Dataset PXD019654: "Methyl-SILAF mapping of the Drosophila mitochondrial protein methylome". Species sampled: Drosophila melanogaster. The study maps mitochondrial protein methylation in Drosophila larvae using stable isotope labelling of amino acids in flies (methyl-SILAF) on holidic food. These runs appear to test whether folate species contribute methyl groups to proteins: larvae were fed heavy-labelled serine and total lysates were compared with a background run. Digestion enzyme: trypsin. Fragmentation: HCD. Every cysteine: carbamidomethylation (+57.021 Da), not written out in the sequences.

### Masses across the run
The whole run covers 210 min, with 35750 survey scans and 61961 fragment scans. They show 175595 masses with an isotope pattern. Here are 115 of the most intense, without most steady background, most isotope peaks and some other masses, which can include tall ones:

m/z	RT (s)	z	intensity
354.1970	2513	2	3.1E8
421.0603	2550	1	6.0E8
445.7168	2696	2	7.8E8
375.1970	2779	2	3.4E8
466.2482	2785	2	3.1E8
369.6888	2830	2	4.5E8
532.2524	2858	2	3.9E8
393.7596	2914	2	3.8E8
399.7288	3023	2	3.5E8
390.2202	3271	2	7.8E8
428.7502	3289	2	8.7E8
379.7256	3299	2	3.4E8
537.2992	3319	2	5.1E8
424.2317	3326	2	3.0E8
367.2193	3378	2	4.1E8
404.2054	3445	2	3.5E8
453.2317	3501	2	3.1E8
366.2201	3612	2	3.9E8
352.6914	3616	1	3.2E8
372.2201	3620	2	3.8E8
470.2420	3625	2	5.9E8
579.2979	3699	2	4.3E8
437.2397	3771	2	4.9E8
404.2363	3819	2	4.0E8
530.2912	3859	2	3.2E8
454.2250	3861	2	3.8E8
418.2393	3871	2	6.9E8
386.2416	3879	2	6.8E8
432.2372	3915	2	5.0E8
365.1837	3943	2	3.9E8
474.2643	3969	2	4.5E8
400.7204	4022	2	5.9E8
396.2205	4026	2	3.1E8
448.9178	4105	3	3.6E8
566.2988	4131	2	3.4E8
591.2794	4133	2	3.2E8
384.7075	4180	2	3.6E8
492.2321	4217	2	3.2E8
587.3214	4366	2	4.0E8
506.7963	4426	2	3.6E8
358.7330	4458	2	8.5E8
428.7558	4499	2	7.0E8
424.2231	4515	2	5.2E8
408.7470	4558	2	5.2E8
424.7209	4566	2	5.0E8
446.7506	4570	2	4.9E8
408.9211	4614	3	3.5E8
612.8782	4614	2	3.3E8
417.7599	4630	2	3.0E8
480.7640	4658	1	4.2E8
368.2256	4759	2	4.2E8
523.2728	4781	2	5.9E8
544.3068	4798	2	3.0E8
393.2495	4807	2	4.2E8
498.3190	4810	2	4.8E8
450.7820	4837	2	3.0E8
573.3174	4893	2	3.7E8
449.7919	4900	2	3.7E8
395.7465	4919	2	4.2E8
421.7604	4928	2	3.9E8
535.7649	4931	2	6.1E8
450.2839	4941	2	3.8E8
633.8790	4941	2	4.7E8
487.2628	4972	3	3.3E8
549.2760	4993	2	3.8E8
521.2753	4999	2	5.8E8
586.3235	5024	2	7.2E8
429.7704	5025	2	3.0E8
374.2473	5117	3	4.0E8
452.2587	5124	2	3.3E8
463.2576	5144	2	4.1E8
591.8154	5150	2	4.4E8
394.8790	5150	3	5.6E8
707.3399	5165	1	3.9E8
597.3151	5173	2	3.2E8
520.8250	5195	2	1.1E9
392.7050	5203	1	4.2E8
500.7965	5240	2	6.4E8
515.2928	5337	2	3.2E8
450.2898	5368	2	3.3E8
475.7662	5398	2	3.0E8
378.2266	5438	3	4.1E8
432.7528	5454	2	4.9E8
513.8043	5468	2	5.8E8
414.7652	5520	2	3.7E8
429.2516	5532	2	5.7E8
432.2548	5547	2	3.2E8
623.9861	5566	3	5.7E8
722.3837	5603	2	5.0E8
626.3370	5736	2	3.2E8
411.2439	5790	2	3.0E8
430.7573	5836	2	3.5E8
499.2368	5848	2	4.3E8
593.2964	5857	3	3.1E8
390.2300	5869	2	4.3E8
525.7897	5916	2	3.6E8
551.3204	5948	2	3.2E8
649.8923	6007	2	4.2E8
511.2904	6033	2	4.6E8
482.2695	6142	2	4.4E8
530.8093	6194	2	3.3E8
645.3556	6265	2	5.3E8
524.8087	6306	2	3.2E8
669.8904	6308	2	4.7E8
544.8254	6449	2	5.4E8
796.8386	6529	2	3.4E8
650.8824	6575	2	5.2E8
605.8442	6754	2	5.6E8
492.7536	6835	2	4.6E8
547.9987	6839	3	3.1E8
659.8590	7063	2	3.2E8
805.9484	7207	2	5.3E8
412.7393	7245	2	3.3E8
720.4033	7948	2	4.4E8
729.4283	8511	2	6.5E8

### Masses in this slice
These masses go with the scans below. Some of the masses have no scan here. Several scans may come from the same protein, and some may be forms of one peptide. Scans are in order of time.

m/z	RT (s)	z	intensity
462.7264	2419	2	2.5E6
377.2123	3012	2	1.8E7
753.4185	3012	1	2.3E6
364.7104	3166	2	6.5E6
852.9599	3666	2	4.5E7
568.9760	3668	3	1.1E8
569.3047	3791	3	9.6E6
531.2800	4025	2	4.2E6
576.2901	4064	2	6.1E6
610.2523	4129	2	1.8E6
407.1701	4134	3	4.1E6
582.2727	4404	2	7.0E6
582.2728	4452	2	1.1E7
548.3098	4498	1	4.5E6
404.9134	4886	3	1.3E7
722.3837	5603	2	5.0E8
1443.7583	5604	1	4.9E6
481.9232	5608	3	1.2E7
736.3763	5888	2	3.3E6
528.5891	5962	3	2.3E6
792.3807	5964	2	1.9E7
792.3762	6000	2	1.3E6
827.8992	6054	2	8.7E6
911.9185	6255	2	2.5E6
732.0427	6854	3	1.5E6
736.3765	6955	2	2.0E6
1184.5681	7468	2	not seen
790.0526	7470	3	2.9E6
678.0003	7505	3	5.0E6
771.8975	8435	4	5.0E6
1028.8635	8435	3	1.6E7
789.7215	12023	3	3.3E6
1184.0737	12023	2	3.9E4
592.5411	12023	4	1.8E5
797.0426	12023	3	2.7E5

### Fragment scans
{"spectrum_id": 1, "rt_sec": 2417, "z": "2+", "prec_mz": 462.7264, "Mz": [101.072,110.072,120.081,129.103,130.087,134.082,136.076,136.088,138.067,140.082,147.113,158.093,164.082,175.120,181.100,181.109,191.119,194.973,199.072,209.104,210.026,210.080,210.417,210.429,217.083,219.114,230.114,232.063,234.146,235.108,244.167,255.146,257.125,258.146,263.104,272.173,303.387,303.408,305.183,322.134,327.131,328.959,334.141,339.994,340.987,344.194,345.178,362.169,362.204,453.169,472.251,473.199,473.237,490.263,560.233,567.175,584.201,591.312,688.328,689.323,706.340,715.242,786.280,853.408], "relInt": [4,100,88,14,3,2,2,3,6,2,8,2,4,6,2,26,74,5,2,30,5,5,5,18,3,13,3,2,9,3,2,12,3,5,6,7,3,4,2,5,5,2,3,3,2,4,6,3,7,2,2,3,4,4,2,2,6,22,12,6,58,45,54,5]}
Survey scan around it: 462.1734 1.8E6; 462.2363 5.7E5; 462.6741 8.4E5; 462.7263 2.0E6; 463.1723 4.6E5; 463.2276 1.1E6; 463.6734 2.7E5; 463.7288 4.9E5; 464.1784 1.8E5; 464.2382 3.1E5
ID: AFDTQQSK (99%)
Protein: Voltage-dependent anion-selective channel (porin, Q94920)
Peak assignments: immonium Q 101.072, immonium F 120.081, y1-H2O 129.103, y1-NH3 130.087, y1 147.113, a2 191.119, int(DT-H2O) 199.072, int(DT) 217.083, b2 219.114, int(TQ) 230.114, y2 234.146, int(FD-CO) 235.108, int(QQ) 257.125, int(FD) 263.104, b3 334.141, y3-H2O 344.194, y3-NH3 345.178, y3 362.204, y4-H2O 472.251, int(DTQQ) 473.199, y4-NH3 473.237, y4 490.263, y5 591.312, y6-H2O 688.328, y6 706.340, y7 853.408

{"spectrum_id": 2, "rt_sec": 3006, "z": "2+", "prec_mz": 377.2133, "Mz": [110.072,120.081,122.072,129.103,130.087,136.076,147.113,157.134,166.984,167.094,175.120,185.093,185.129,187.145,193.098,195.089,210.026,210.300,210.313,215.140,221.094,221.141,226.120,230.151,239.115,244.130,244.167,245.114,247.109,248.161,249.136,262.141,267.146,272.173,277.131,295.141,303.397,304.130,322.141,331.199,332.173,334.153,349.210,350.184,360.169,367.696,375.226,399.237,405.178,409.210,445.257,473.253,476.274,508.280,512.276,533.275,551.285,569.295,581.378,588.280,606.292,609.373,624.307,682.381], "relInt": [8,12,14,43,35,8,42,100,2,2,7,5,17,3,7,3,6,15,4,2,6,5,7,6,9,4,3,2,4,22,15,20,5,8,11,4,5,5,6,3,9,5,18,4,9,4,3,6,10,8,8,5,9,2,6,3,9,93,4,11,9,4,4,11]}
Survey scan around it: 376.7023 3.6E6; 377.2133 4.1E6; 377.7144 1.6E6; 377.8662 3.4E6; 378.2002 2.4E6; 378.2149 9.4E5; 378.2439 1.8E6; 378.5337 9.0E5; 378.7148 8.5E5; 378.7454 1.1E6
ID: ALGYTTK (99%)
Protein: Voltage-dependent anion-selective channel (porin, Q94920)
Peak assignments: y1-H2O 129.103, y1-NH3 130.087, immonium Y 136.076, y1 147.113, a2 157.134, b2 185.129, int(GY-CO) 193.098, int(GY) 221.094, y2-H2O 230.151, y2 248.161, int(GYT-H2O) 304.130, int(GYT) 322.141, y3-H2O 331.199, y3 349.210, y4 512.276, y5-H2O 551.285, y5 569.295, y6 682.381

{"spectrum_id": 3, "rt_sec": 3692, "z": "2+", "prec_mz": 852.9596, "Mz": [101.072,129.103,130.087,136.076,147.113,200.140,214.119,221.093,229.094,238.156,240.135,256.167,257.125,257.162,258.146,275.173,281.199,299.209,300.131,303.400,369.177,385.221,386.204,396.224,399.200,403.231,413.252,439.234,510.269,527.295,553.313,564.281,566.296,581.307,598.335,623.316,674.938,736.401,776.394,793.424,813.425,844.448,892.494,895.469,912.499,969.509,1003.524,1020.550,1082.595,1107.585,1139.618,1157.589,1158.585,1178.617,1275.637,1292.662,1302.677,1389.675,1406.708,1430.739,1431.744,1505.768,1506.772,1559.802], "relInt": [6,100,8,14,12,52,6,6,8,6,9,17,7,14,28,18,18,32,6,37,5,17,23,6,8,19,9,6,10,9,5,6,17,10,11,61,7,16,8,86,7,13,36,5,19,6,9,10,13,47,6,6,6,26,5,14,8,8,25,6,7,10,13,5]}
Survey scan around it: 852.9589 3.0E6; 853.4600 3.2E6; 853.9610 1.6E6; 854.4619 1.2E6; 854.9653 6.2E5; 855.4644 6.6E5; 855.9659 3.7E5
ID: AKVNNASQVGLGYQQK (99%)
Protein: Voltage-dependent anion-selective channel (porin, Q94920)
Peak assignments: immonium Q 101.072, y1-H2O 129.103, y1-NH3 130.087, immonium Y 136.076, y1 147.113, b2 200.140, int(VN) 214.119, int(GY) 221.093, int(NN) 229.094, int(QQ) 257.125, y2-H2O 257.162, y2-NH3 258.146, y2 275.173, b3-H2O 281.199, b3 299.209, int(NNA) 300.131, y3-H2O 385.221, y3-NH3 386.204, b4-NH3 396.224, int(VNNA) 399.200, y3 403.231, b4 413.252, b5-NH3 510.269, b5 527.295, y4 566.296, b6-NH3 581.307, b6 598.335, y5 623.316, y6 736.401, y7-NH3 776.394, y7 793.424, b8 813.425, p-NH3++ 844.448, y8 892.494, b9-NH3 895.469, b9 912.499, b10 969.509, y9-NH3 1003.524, y9 1020.550, b11 1082.595, y10 1107.585, b12 1139.618, y11 1178.617, y12-NH3 1275.637, y12 1292.662, b13 1302.677, y13-NH3 1389.675, y13 1406.708, b14 1430.739, b14 isotope 1431.744, y14 1505.768, y14 isotope 1506.772

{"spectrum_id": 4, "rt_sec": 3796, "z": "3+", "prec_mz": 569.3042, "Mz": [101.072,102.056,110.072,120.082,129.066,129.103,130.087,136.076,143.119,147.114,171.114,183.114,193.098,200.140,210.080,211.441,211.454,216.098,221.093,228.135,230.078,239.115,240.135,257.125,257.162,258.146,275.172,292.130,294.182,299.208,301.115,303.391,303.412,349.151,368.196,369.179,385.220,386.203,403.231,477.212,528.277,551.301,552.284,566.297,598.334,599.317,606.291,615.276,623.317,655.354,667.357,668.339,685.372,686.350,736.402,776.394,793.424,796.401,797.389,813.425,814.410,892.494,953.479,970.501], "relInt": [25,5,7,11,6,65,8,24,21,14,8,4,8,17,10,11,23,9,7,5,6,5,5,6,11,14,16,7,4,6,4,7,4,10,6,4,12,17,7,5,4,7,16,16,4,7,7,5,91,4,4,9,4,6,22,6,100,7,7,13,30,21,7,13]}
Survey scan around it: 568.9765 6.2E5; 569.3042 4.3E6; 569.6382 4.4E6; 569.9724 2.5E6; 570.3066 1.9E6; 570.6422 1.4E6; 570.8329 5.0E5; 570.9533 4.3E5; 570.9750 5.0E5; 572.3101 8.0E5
Against scan 3, this peptide measures about 0.99 Da heavier. The peaks in common include scan 3's y1, y2, y3, y4, y5, y6, y7 and y8. Moved by the same mass: scan 3's b5 to 528.277, b6 to 599.317, b8 to 814.410, b10 to 970.501.
ID: AKVNN(deam)ASQVGLGYQQK (55%) or AKVN(deam)NASQVGLGYQQK (40%)
Same sequence; the site is what is uncertain.
Protein: Voltage-dependent anion-selective channel (porin, Q94920)
Peak assignments (best match): immonium Q 101.072, y1-H2O 129.103, y1-NH3 130.087, immonium Y 136.076, int(GL-CO) 143.119, y1 147.114, int(GL) 171.114, b2-NH3 183.114, int(GY-CO) 193.098, b2 200.140, int(SQ) 216.098, int(GY) 221.093, int(QV) 228.135, int(NN(deam)) 230.078, int(QQ) 257.125, y2-H2O 257.162, y2-NH3 258.146, y2 275.172, int(YQ) 292.130, b3 299.208, int(NN(deam)A) 301.115, int(GYQ) 349.151, y3-H2O 385.220, y3-NH3 386.203, y3 403.231, int(GYQQ) 477.212, b5 528.277, y4 566.297, b6 599.317, y5-NH3 606.291, y5 623.317, b7-H2O 668.339, b7 686.350, y6 736.402, y7-NH3 776.394, y7 793.424, b8-H2O 796.401, b8-NH3 797.389, b8 814.410, y8 892.494, b10-NH3 953.479, b10 970.501

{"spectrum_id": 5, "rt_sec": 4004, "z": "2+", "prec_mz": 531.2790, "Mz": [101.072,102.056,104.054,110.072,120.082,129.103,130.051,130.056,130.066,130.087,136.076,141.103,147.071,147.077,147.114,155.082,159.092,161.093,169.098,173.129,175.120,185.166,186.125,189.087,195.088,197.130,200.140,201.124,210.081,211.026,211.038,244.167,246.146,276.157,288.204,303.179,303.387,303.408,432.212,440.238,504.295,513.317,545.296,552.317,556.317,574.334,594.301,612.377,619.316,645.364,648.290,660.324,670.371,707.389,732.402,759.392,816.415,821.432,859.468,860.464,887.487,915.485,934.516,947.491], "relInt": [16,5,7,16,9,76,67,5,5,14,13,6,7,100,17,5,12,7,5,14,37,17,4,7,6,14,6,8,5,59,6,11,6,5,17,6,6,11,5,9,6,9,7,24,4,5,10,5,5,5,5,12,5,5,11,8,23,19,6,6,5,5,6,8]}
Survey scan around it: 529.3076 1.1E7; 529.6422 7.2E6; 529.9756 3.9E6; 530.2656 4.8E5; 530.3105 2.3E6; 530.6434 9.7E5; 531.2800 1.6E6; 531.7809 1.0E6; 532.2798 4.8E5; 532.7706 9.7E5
ID: TSDKLDVGVQ (99%)
Protein: Voltage-dependent anion-selective channel (porin, Q94920)
Peak assignments: immonium Q 101.072, y1-NH3 130.051, y1 147.077, a2 161.093, b2 189.087, y2 246.146, b4 432.212, b5 545.296, b6 660.324, b7 759.392, b8 816.415, a9 887.487, b9 915.485

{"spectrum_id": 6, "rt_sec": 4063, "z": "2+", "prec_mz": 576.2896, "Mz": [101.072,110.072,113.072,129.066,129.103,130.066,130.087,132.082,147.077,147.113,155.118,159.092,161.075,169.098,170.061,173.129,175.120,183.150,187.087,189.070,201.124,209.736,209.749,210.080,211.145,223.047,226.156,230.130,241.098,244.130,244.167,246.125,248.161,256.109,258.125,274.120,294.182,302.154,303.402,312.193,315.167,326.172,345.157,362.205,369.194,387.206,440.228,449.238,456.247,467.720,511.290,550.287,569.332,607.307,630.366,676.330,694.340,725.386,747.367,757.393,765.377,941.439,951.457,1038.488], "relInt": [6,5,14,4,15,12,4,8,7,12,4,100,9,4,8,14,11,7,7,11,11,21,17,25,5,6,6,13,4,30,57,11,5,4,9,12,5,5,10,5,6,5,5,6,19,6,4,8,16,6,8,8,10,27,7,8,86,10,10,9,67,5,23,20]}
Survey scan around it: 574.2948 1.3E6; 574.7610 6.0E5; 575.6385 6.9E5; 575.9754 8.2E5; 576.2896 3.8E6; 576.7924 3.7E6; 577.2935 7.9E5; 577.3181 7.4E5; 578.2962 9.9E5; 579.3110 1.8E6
ID: LSWASGTSNTK (99%)
Protein: Voltage-dependent anion-selective channel (porin, Q94920)
Peak assignments: y1-H2O 129.103, y1-NH3 130.087, y1 147.113, immonium W 159.092, a2 173.129, b2 201.124, int(WA-CO) 230.130, int(SW-CO) 246.125, y2 248.161, int(SW-H2O) 256.109, int(WA) 258.125, int(SW) 274.120, int(SWA) 345.157, y3 362.205, b3-H2O 369.194, b3 387.206, b4-H2O 440.228, y4 449.238, y9-NH3++ 467.720, y5 550.287, y6 607.307, y7-H2O 676.330, y7 694.340, y8-H2O 747.367, y8 765.377, y9 951.457, y10 1038.488

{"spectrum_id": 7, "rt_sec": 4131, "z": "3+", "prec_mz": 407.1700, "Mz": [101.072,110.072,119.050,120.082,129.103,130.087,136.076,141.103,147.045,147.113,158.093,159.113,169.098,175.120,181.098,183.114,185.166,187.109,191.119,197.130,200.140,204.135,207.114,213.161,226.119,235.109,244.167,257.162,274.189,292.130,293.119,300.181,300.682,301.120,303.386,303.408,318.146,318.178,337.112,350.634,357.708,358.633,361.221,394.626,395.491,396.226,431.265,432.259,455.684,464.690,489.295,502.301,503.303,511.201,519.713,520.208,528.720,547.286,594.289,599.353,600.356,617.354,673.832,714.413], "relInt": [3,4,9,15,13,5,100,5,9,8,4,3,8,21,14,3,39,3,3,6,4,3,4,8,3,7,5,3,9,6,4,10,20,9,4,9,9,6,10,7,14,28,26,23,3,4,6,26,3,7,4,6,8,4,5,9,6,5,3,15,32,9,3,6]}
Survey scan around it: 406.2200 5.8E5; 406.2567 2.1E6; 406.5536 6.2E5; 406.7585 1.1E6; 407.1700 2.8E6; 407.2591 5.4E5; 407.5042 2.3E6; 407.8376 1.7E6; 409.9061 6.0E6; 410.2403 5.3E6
ID: YQLDDDASVR, carrying a calcium ion in place of two protons (+37.947 Da) at an undetermined site (90%)
Protein: Voltage-dependent anion-selective channel (porin, Q94920)
Peak assignments: immonium Q 101.072, immonium Y 136.076, y1-NH3 158.093, y1 175.120, y2-NH3 257.162, y2 274.189, b2 292.130, y6++ 350.634, y3 361.221, y4 432.259, y8-H2O++ 455.684, y8++ 464.690, y9-H2O++ 519.713, y9-NH3++ 520.208, y9++ 528.720, y5 547.286

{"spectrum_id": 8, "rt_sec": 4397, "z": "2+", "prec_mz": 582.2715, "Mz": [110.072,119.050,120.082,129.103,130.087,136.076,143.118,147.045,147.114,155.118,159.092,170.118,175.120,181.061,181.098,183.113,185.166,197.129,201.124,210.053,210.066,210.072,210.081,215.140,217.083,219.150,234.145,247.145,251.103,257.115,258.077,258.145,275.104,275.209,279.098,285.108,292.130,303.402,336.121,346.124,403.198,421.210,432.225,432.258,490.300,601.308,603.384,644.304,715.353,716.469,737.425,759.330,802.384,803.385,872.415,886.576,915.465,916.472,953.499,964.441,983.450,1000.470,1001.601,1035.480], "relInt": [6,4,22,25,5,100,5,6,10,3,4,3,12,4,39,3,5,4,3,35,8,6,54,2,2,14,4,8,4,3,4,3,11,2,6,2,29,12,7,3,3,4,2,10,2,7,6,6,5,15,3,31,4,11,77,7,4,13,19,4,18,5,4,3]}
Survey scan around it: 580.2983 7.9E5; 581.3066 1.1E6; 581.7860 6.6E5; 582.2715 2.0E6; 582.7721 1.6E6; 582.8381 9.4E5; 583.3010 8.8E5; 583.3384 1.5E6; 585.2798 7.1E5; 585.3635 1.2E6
ID: YQLDD(-h2o)DASVR (45%) or YQLDDD(-h2o)ASVR (45%) or something else (10%)
Same sequence; the site is what is uncertain.
Protein: Voltage-dependent anion-selective channel (porin, Q94920)
Peak assignments (best match): immonium Y 136.076, y1 175.120, int(ASV) 258.145, b2-NH3 275.104, b2 292.130, y4 432.258, y6 644.304, y7 759.330, y8 872.415, y9-NH3 983.450, y9 1000.470

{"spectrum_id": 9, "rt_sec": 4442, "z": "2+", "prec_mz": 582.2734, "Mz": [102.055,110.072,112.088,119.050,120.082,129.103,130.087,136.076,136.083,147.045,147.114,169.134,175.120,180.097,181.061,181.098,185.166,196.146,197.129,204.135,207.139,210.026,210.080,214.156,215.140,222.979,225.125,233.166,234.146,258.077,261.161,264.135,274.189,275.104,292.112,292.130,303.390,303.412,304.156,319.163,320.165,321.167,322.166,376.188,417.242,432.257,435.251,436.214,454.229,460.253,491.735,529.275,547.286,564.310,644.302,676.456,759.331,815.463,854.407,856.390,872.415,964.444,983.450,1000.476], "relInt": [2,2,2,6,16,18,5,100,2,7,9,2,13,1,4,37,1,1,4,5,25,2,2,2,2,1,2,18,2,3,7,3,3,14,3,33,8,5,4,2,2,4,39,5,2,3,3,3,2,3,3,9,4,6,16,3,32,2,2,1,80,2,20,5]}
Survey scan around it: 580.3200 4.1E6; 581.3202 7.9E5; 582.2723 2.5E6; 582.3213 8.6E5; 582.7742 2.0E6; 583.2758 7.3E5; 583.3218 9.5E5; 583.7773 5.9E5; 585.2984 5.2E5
ID: YQLDD(-h2o)DASVR (45%) or YQLDDD(-h2o)ASVR (45%)
Same sequence; the site is what is uncertain.
Protein: Voltage-dependent anion-selective channel (porin, Q94920)
Peak assignments (best match): immonium R-NH3 112.088, immonium Y 136.076, y1 175.120, a2 264.135, y2 274.189, b2-NH3 275.104, b2 292.130, y4 432.257, y9-H2O++ 491.735, y5-H2O 529.275, y5 547.286, y6 644.302, y7 759.331, y8-H2O 854.407, y8 872.415, y9-NH3 983.450, y9 1000.476

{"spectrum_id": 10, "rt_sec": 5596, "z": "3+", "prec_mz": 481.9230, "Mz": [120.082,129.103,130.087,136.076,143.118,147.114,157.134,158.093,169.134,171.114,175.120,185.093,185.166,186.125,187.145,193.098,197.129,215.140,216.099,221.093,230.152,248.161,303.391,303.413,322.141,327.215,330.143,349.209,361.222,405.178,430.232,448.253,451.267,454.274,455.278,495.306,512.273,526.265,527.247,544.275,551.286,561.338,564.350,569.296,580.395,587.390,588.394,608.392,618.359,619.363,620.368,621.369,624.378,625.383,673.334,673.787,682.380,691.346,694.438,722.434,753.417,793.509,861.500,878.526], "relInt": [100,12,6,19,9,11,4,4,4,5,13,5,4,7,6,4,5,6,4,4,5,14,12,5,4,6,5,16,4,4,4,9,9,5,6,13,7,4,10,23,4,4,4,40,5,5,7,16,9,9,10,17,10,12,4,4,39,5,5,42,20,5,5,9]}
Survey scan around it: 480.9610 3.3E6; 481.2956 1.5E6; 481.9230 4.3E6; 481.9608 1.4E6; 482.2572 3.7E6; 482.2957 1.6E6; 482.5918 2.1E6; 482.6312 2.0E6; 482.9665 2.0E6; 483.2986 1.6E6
Compared with scan 2, this peptide measures about 690.34 Da heavier. The peaks in common include that scan's y1, y2, y3, y4, y5 and y6.
ID: LTTNNFALGYTTK (99%)
Protein: Voltage-dependent anion-selective channel (porin, Q94920)
Peak assignments: immonium F 120.082, y1-H2O 129.103, y1-NH3 130.087, immonium Y 136.076, int(LG-CO) 143.118, y1 147.114, int(LG) 171.114, a2 187.145, int(GY-CO) 193.098, b2-H2O 197.129, b2 215.140, int(TN) 216.099, int(GY) 221.093, y2-H2O 230.152, y2 248.161, int(GYT) 322.141, int(TNN) 330.143, y3 349.209, b4 430.232, y4 512.273, b5-H2O 526.265, b5-NH3 527.247, b5 544.275, y5-H2O 551.286, y5 569.296, b6-H2O 673.334, y6 682.380, b6 691.346, y7 753.417

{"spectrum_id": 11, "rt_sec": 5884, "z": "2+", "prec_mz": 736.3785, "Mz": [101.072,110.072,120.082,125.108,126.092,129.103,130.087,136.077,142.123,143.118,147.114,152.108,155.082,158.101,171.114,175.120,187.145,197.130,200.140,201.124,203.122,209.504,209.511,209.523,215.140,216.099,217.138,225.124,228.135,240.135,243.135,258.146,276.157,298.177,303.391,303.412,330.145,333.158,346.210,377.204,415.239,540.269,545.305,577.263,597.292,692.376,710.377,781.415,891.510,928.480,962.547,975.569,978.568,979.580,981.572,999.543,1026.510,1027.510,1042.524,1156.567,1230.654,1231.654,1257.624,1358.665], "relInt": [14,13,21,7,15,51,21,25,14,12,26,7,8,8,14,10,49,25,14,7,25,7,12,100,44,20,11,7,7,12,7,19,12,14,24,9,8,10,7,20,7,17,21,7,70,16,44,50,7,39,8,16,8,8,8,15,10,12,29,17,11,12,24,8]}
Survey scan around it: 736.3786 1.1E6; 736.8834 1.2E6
Compared with scan 10, this peptide measures about 28.00 Da heavier. Shared peaks include scan 10's b2 and y1. Shifted by that mass: scan 10's y2 to 276.157, y3 to 377.204, y4 to 540.269, y5 to 597.292, y6 to 710.377.
ID: LTTNNFALGYTT(fo)K (90%)
Protein: Voltage-dependent anion-selective channel (porin, Q94920)
Peak assignments: immonium F 120.082, y1-H2O 129.103, y1-NH3 130.087, immonium Y 136.077, int(LG-CO) 143.118, y1 147.114, int(LG) 171.114, a2 187.145, b2-H2O 197.130, b2 215.140, int(TN) 216.099, y2-H2O 258.146, y2 276.157, b3-H2O 298.177, int(TNN) 330.145, int(NFA) 333.158, y3 377.204, y4 540.269, y5 597.292, y6 710.377, y7 781.415, y8 928.480, y9 1042.524, y10 1156.567, y11 1257.624, y12 1358.665

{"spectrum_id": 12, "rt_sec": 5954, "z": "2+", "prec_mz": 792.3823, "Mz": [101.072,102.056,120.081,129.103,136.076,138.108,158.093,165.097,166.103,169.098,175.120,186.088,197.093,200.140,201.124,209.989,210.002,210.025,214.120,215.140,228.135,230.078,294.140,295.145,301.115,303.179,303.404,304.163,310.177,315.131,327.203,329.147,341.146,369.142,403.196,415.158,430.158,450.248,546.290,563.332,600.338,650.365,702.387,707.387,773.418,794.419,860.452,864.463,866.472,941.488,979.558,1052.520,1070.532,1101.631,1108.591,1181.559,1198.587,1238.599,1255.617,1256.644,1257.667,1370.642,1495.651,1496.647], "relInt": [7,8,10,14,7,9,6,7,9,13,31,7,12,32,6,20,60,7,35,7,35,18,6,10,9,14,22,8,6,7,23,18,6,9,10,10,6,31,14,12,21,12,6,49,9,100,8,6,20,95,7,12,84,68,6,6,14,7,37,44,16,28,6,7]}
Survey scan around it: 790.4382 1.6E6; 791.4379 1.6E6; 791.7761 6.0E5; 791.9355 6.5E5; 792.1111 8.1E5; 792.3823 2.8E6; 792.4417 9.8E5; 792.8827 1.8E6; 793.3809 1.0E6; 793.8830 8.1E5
ID: VNDGQEFSGSIFQR (99%)
Protein: Voltage-dependent anion-selective channel (porin, Q94920)
Peak assignments: immonium Q 101.072, immonium E 102.056, immonium F 120.081, y1-NH3 158.093, y1 175.120, int(GQ) 186.088, b2-NH3 197.093, int(SI) 201.124, b2 214.120, int(ND) 230.078, int(DGQ) 301.115, y2 303.179, int(GQE) 315.131, b3 329.147, b4-NH3 369.142, int(NDGQ) 415.158, int(DGQE) 430.158, y3 450.248, y4 563.332, y5 650.365, y6 707.387, y7 794.419, y8 941.488, y9-H2O 1052.520, y9 1070.532, y10-NH3 1181.559, y10 1198.587, y11 1255.617, y12 1370.642

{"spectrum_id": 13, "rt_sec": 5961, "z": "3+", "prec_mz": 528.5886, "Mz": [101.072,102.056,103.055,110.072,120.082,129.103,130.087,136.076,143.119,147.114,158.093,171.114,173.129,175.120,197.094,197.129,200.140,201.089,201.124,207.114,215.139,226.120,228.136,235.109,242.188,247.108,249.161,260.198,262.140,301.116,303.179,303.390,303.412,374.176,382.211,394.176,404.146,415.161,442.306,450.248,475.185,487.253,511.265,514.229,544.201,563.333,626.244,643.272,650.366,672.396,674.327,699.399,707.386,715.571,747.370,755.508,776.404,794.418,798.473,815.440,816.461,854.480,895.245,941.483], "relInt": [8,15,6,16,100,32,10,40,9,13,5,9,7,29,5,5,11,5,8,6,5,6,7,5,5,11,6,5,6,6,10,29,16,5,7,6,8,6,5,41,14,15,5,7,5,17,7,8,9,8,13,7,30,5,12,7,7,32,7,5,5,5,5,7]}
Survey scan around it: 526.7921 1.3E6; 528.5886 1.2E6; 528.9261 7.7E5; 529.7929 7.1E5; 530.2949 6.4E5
Same neutral mass as scan 12, at another charge and at about the same time. Recurring here: that scan's y1, y2, y3, y4, y5, y6, y7 and y8.
ID: VNDGQEFSGSIFQR (99%)
Protein: Voltage-dependent anion-selective channel (porin, Q94920)
Peak assignments: immonium Q 101.072, immonium E 102.056, immonium F 120.082, y1-NH3 158.093, int(SI-CO) 173.129, y1 175.120, b2-NH3 197.094, int(SI) 201.124, int(FS-CO) 207.114, int(FS) 235.109, int(DGQ) 301.116, y2 303.179, int(NDGQ) 415.161, y3 450.248, b5 514.229, y4 563.333, b6-NH3 626.244, b6 643.272, y5 650.366, y6 707.386, y7-H2O 776.404, y7 794.418, y8 941.483

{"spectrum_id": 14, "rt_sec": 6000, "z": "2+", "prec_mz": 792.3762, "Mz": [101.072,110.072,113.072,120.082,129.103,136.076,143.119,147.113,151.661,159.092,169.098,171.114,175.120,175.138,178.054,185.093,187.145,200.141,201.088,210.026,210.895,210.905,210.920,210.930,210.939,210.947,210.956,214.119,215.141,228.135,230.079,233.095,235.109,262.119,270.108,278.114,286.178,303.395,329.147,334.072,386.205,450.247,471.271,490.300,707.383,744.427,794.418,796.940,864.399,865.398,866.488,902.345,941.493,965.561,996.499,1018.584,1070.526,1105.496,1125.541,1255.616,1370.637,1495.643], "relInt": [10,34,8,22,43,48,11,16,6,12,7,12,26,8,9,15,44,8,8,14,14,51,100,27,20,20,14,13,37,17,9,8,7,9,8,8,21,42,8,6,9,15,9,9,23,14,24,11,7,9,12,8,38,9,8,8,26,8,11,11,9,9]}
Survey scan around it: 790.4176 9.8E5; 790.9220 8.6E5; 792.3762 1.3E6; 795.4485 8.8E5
The same neutral mass as scan 13, in a different charge state. Shared peaks include scan 13's y1, y3, y6, y7 and y8.
ID: VNDGQEFSGSIFQR (99%)
Protein: Voltage-dependent anion-selective channel (porin, Q94920)
Peak assignments: immonium Q 101.072, immonium F 120.082, y1 175.120, b2 214.119, b3 329.147, y3 450.247, y6 707.383, y7 794.418, y8 941.493, y9 1070.526, y11 1255.616, y12 1370.637

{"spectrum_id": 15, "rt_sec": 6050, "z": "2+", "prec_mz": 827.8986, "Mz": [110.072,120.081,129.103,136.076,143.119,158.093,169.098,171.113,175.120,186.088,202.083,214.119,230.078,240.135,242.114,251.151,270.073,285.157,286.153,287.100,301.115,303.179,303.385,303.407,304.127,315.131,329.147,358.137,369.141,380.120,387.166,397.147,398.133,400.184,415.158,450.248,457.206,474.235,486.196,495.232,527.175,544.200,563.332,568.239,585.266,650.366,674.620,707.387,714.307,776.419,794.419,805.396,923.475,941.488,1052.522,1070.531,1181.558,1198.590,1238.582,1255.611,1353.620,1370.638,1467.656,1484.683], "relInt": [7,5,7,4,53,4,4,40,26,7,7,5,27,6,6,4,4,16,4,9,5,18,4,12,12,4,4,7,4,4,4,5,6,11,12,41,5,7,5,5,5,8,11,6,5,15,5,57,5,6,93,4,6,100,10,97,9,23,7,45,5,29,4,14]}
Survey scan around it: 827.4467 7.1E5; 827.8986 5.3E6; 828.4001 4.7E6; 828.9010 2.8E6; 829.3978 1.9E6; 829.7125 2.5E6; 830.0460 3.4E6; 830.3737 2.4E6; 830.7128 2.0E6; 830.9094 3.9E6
Against scan 12, the neutral mass is about 71.03 Da heavier. Recurring here: scan 12's y5, y6, y7, y8, y9, y10, y11 and y12. Moved by the same mass: that scan's b2 to 285.157 (b3 here), b3 to 400.184 (b4 here).
ID: AVNDGQEFSGSIFQR (99%)
Protein: Voltage-dependent anion-selective channel (porin, Q94920)
Peak assignments: immonium F 120.081, a2 143.119, y1-NH3 158.093, b2 171.113, y1 175.120, int(GQ) 186.088, int(ND-CO) 202.083, int(VN) 214.119, int(ND) 230.078, b3 285.157, y2-NH3 286.153, int(NDG) 287.100, int(DGQ) 301.115, y2 303.179, int(GQE) 315.131, int(VND) 329.147, b4 400.184, int(NDGQ) 415.158, y3 450.248, b5 457.206, y4 563.332, b6-NH3 568.239, b6 585.266, y5 650.366, y6 707.387, b7 714.307, y7 794.419, y8-H2O 923.475, y8 941.488, y9-H2O 1052.522, y9 1070.531, y10-NH3 1181.558, y10 1198.590, y11-NH3 1238.582, y11 1255.611, y12-NH3 1353.620, y12 1370.638, y13-NH3 1467.656, y13 1484.683

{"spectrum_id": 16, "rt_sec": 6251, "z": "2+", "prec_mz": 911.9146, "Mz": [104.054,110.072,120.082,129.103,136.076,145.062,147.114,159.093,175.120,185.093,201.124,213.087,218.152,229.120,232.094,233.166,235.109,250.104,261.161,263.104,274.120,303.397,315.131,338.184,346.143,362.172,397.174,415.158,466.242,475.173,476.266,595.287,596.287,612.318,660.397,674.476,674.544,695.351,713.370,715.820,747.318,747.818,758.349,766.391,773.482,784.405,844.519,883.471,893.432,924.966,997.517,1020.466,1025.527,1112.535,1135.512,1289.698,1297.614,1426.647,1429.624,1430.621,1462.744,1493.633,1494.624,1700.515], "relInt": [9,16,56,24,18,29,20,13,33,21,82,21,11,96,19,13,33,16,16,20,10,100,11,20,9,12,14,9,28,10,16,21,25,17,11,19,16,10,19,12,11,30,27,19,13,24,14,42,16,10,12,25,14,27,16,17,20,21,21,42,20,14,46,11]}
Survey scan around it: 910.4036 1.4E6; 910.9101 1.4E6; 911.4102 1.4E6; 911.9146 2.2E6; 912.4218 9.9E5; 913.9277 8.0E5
ID: DFVLHTAVNDGQEFSGS (99%)
Protein: Voltage-dependent anion-selective channel (porin, Q94920)
Peak assignments: immonium H 110.072, immonium F 120.082, y2-H2O 145.062, y3-H2O 232.094, a2 235.109, y3 250.104, b2 263.104, int(GQE) 315.131, b3 362.172, y4 397.174, int(NDGQ) 415.158, b5 612.318, b6-H2O 695.351, b6 713.370, b7-H2O 766.391, b7 784.405, b8 883.471, b9 997.517, b10 1112.535, b12 1297.614, b13 1426.647

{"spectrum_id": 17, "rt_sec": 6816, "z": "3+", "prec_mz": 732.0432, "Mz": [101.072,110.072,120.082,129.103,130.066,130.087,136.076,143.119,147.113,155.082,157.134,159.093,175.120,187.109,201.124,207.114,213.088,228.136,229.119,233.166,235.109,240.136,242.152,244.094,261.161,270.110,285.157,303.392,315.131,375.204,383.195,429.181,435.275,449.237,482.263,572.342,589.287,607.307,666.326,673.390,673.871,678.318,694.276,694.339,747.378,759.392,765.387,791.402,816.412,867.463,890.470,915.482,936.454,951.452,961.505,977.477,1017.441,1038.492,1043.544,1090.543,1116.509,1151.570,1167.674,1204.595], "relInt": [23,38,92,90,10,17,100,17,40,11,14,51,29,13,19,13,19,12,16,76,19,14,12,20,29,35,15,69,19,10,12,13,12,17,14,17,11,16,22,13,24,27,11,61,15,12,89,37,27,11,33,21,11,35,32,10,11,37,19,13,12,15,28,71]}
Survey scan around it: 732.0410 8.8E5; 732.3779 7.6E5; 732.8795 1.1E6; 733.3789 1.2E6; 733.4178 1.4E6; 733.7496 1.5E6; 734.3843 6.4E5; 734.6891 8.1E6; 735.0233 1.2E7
Against scan 6, this peptide measures about 1042.54 Da heavier. Recurring here: that scan's y1, y4, y6, y7, y9 and y10.
ID: TSDKLDVGVQLSWASGTSNTK (99%)
Protein: Voltage-dependent anion-selective channel (porin, Q94920)
Peak assignments: immonium Q 101.072, y1-H2O 129.103, y1-NH3 130.087, y1 147.113, immonium W 159.093, int(GVQ) 285.157, y8++ 383.195, y4 449.237, y6 607.307, y7 694.339, b7 759.392, b8 816.412, b9 915.482, y9 951.452, y10 1038.492, b10 1043.544, y11 1151.570

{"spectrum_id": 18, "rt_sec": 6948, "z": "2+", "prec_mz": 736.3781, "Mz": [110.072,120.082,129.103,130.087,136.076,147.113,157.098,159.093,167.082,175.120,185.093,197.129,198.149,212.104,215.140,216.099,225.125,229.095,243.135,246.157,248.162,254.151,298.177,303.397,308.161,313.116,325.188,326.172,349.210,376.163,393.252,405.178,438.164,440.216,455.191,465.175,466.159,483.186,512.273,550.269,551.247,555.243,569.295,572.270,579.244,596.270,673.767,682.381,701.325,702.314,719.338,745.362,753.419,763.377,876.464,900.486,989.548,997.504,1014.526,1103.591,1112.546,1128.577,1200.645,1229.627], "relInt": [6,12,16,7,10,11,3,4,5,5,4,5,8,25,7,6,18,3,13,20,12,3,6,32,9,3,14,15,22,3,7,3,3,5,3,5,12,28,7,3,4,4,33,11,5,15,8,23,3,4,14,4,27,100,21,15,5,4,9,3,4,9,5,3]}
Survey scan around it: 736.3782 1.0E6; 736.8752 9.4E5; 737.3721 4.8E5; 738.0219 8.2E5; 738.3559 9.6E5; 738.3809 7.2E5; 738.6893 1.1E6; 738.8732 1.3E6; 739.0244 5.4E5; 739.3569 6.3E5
Relative to scan 10, the neutral mass is about 27.99 Da heavier. Shared peaks include scan 10's y1, y2, y3, y4, y5, y6 and y7. Moved by the same mass: that scan's b2 to 243.135, b5 to 572.270, b6 to 719.338.
ID: (fo)-LTTNNFALGYTTK (85%) or something else (15%)
Protein: Voltage-dependent anion-selective channel (porin, Q94920)
Peak assignments: immonium F 120.082, y1-H2O 129.103, y1-NH3 130.087, immonium Y 136.076, y1 147.113, a2 215.140, int(TN) 216.099, b2-H2O 225.125, int(NN) 229.095, b2 243.135, y2 248.162, b3-H2O 326.172, y3 349.210, int(NNF) 376.163, b4-H2O 440.216, y4 512.273, b5-NH3 555.243, y5 569.295, b5 572.270, y6 682.381, b6-H2O 701.325, b6-NH3 702.314, b6 719.338, y7 753.419, y8 900.486, y9-NH3 997.504, y9 1014.526, y10 1128.577, y11 1229.627

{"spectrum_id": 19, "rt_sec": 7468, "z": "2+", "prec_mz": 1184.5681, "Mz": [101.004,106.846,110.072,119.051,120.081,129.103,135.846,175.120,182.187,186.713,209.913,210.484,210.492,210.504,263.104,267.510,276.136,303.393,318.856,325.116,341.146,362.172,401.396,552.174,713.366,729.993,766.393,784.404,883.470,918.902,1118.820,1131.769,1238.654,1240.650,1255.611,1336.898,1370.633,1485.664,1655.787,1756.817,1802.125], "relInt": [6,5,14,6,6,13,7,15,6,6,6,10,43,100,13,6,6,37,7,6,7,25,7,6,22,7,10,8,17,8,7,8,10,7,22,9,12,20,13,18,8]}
Relative to scan 16, the neutral mass is about 545.31 Da heavier. The peaks in common include that scan's b2, b3, b6, b7 and b8.
ID: DFVLHTAVN(deam)DGQEFSGSIFQR (90%)
Protein: Voltage-dependent anion-selective channel (porin, Q94920)
Peak assignments: immonium H 110.072, immonium F 120.081, y1 175.120, b2 263.104, b3 362.172, b6 713.366, b7-H2O 766.393, b7 784.404, b8 883.470, y11 1255.611, y12 1370.633, y13 1485.664, y15 1655.787, y16 1756.817

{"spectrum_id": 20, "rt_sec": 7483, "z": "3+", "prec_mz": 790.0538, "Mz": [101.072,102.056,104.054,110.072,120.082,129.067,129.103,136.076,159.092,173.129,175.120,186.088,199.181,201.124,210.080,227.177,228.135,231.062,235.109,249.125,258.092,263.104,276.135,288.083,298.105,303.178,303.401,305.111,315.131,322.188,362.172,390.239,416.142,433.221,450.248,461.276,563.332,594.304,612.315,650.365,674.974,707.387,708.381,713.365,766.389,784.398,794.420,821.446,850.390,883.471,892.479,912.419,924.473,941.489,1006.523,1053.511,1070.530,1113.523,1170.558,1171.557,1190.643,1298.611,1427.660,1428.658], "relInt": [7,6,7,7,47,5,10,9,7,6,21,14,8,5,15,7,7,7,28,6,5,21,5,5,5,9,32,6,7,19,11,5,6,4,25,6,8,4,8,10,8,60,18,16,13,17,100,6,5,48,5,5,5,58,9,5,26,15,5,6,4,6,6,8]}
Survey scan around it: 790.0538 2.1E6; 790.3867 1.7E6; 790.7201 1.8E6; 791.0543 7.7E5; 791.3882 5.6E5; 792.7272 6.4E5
Same neutral mass as scan 19, in a different charge state and at about the same time. Shared peaks include that scan's b2, b3, b6, b7, b8 and y1.
ID: DFVLHTAVN(deam)DGQEFSGSIFQR (90%)
Protein: Voltage-dependent anion-selective channel (porin, Q94920)
Peak assignments: immonium Q 101.072, immonium E 102.056, immonium H 110.072, immonium F 120.082, int(SI-CO) 173.129, y1 175.120, int(GQ) 186.088, int(SI) 201.124, int(N(deam)D) 231.062, a2 235.109, b2 263.104, int(FQ) 276.135, int(N(deam)DG) 288.083, y2 303.178, int(GQE) 315.131, b3 362.172, int(N(deam)DGQ) 416.142, y3-NH3 433.221, y3 450.248, y4 563.332, b5-H2O 594.304, b5 612.315, y5 650.365, y6 707.387, b6 713.365, b7-H2O 766.389, b7 784.398, y7 794.420, b8 883.471, y8 941.489, y19++ 1053.511, y9 1070.530, b10 1113.523, b11 1170.558, b11 isotope 1171.557, b12 1298.611, b13 1427.660, b13 isotope 1428.658

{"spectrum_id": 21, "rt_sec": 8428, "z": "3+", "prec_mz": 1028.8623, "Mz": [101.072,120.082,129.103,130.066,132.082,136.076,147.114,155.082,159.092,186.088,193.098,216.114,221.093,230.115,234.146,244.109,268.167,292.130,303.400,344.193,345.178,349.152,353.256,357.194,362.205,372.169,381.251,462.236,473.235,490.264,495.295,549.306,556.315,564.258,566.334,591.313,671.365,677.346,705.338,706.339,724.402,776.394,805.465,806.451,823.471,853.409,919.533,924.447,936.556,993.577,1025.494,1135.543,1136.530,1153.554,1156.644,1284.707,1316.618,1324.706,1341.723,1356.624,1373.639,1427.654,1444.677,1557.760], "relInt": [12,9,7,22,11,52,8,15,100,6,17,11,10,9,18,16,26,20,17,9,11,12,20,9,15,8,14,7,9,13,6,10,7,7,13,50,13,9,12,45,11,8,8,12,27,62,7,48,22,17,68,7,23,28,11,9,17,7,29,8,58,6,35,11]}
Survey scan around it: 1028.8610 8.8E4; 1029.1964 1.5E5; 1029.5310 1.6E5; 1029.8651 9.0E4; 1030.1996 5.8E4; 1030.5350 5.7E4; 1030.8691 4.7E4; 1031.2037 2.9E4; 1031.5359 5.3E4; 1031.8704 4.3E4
Compared with scan 1, the neutral mass is about 2160.13 Da heavier. Shared peaks include scan 1's y1, y2, y3, y4, y5, y6 and y7.
ID: GPLINASAVLGYQGWLAGYQTAFDTQQSK (99%)
Protein: Voltage-dependent anion-selective channel (porin, Q94920)
Peak assignments: immonium Q 101.072, immonium F 120.082, y1-H2O 129.103, immonium Y 136.076, y1 147.114, b2 155.082, immonium W 159.092, int(NA) 186.088, int(GY-CO) 193.098, int(GW-CO) 216.114, int(GY) 221.093, int(QT) 230.115, y2 234.146, int(GW) 244.109, b3 268.167, int(YQ) 292.130, y3-H2O 344.193, y3-NH3 345.178, int(GYQ) 349.152, a4 353.256, int(GWL) 357.194, y3 362.205, int(QGW) 372.169, b4 381.251, int(LGYQ) 462.236, y4-NH3 473.235, y4 490.264, b5 495.295, b6-NH3 549.306, b6 566.334, y5 591.313, y6 706.339, b8 724.402, b9-H2O 805.465, b9-NH3 806.451, b9 823.471, y7 853.409, b10-NH3 919.533, y8 924.447, b10 936.556, b11 993.577, y9 1025.494, y10-H2O 1135.543, y10-NH3 1136.530, y10 1153.554, b12 1156.644, b13 1284.707, y11 1316.618, b14-NH3 1324.706, b14 1341.723, y12-NH3 1356.624, y12 1373.639, y13-NH3 1427.654, y13 1444.677, y14 1557.760

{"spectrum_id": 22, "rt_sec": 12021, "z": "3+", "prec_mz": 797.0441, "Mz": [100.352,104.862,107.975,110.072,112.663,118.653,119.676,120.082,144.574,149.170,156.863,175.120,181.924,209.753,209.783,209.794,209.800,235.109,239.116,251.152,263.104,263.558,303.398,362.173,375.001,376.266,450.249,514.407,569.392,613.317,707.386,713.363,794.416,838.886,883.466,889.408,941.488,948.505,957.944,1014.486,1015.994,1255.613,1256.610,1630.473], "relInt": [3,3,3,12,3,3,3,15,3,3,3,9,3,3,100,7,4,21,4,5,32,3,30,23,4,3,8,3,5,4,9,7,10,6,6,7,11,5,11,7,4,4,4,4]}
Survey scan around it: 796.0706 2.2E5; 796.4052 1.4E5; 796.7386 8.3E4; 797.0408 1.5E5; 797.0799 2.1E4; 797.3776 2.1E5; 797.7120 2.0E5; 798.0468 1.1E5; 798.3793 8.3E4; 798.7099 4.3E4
Compared with scan 20, this peptide measures about 20.97 Da heavier. Recurring here: scan 20's b3, b6, b8, y1, y3, y6, y7 and y8.
ID: DFVLHTAVNDGQEFSGSIFQR, carrying a sodium ion in place of a proton (+21.982 Da) at an undetermined site (90%)
Protein: Voltage-dependent anion-selective channel (porin, Q94920)
Peak assignments: immonium H 110.072, immonium F 120.082, y1 175.120, a2 235.109, int(HT) 239.116, int(LH) 251.152, b2 263.104, b3 362.173, y3 450.249, y6 707.386, b6 713.363, y7 794.416, y15++ 838.886, b8 883.466, y16++ 889.408, y8 941.488, y17++ 957.944, y18++ 1014.486, y11 1255.613, y11 isotope 1256.610

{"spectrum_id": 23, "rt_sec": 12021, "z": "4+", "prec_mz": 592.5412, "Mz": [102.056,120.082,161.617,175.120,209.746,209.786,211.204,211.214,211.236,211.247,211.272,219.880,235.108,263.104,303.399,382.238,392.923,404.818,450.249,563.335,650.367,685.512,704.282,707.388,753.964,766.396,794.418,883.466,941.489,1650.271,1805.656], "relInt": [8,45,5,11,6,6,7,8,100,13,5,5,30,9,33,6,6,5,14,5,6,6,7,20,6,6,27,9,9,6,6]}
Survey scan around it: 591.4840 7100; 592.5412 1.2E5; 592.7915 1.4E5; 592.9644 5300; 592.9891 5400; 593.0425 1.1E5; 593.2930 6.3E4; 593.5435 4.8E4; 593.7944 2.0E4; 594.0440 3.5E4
Compared with scan 19, the neutral mass is about 0.99 Da lighter. Shared peaks include scan 19's b2, b8 and y1.
ID: DFVLHTAVNDGQEFSGSIFQR (90%)
Protein: Voltage-dependent anion-selective channel (porin, Q94920)
Peak assignments: immonium E 102.056, immonium F 120.082, y1 175.120, a2 235.108, b2 263.104, y3 450.249, y4 563.335, y5 650.367, y6 707.388, b7-H2O 766.396, y7 794.418, b8 883.466, y8 941.489

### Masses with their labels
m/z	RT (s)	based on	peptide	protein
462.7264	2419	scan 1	AFDTQQSK	porin
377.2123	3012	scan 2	ALGYTTK	porin
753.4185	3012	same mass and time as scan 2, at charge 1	ALGYTTK	porin
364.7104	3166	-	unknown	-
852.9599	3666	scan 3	AKVNNASQVGLGYQQK	porin
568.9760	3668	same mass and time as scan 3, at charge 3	AKVNNASQVGLGYQQK	porin
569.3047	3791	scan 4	AKVNN(deam)ASQVGLGYQQK (site uncertain)	porin
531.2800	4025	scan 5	TSDKLDVGVQ	porin
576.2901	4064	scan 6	LSWASGTSNTK	porin
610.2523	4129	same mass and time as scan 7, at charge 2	YQLDDDASVR, carrying a calcium ion in place of two protons (+37.947 Da) at an undetermined site	porin
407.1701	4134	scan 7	YQLDDDASVR + a calcium ion in place of two protons (+37.947 Da) (site open)	porin
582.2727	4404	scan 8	YQLDD(-h2o)DASVR (site uncertain)	porin
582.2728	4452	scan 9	YQLDD(-h2o)DASVR (site uncertain)	porin
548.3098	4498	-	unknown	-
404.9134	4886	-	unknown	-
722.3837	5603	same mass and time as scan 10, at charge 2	LTTNNFALGYTTK	porin
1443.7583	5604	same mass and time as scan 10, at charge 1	LTTNNFALGYTTK	porin
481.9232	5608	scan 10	LTTNNFALGYTTK	porin
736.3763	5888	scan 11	LTTNNFALGYTT(fo)K	porin
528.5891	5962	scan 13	VNDGQEFSGSIFQR	porin
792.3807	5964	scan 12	VNDGQEFSGSIFQR	porin
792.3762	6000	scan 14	VNDGQEFSGSIFQR	porin
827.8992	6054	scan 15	AVNDGQEFSGSIFQR	porin
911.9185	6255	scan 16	DFVLHTAVNDGQEFSGS	porin
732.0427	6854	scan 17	TSDKLDVGVQLSWASGTSNTK	porin
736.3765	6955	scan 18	(fo)-LTTNNFALGYTTK	porin
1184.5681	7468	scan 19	DFVLHTAVN(deam)DGQEFSGSIFQR	porin
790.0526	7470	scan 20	DFVLHTAVN(deam)DGQEFSGSIFQR	porin
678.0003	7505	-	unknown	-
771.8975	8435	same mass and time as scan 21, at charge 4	GPLINASAVLGYQGWLAGYQTAFDTQQSK	porin
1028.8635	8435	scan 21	GPLINASAVLGYQGWLAGYQTAFDTQQSK	porin
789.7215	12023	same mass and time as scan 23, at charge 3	DFVLHTAVNDGQEFSGSIFQR	porin
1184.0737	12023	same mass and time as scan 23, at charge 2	DFVLHTAVNDGQEFSGSIFQR	porin
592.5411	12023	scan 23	DFVLHTAVNDGQEFSGSIFQR	porin
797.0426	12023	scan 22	DFVLHTAVNDGQEFSGSIFQR and a sodium ion in place of a proton (+21.982 Da), position not fixed by the fragments	porin

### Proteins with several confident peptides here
- Scans 1, 2, 3, 4, 5, 6, 7, 8, 9, 10, 11, 12, 13, 14, 15, 16, 17, 18, 19, 20, 21, 22 and 23: 13 peptides of Voltage-dependent anion-selective channel (porin, Q94920). These scans cover residues 134-217 and 224-249 of its 282 residues.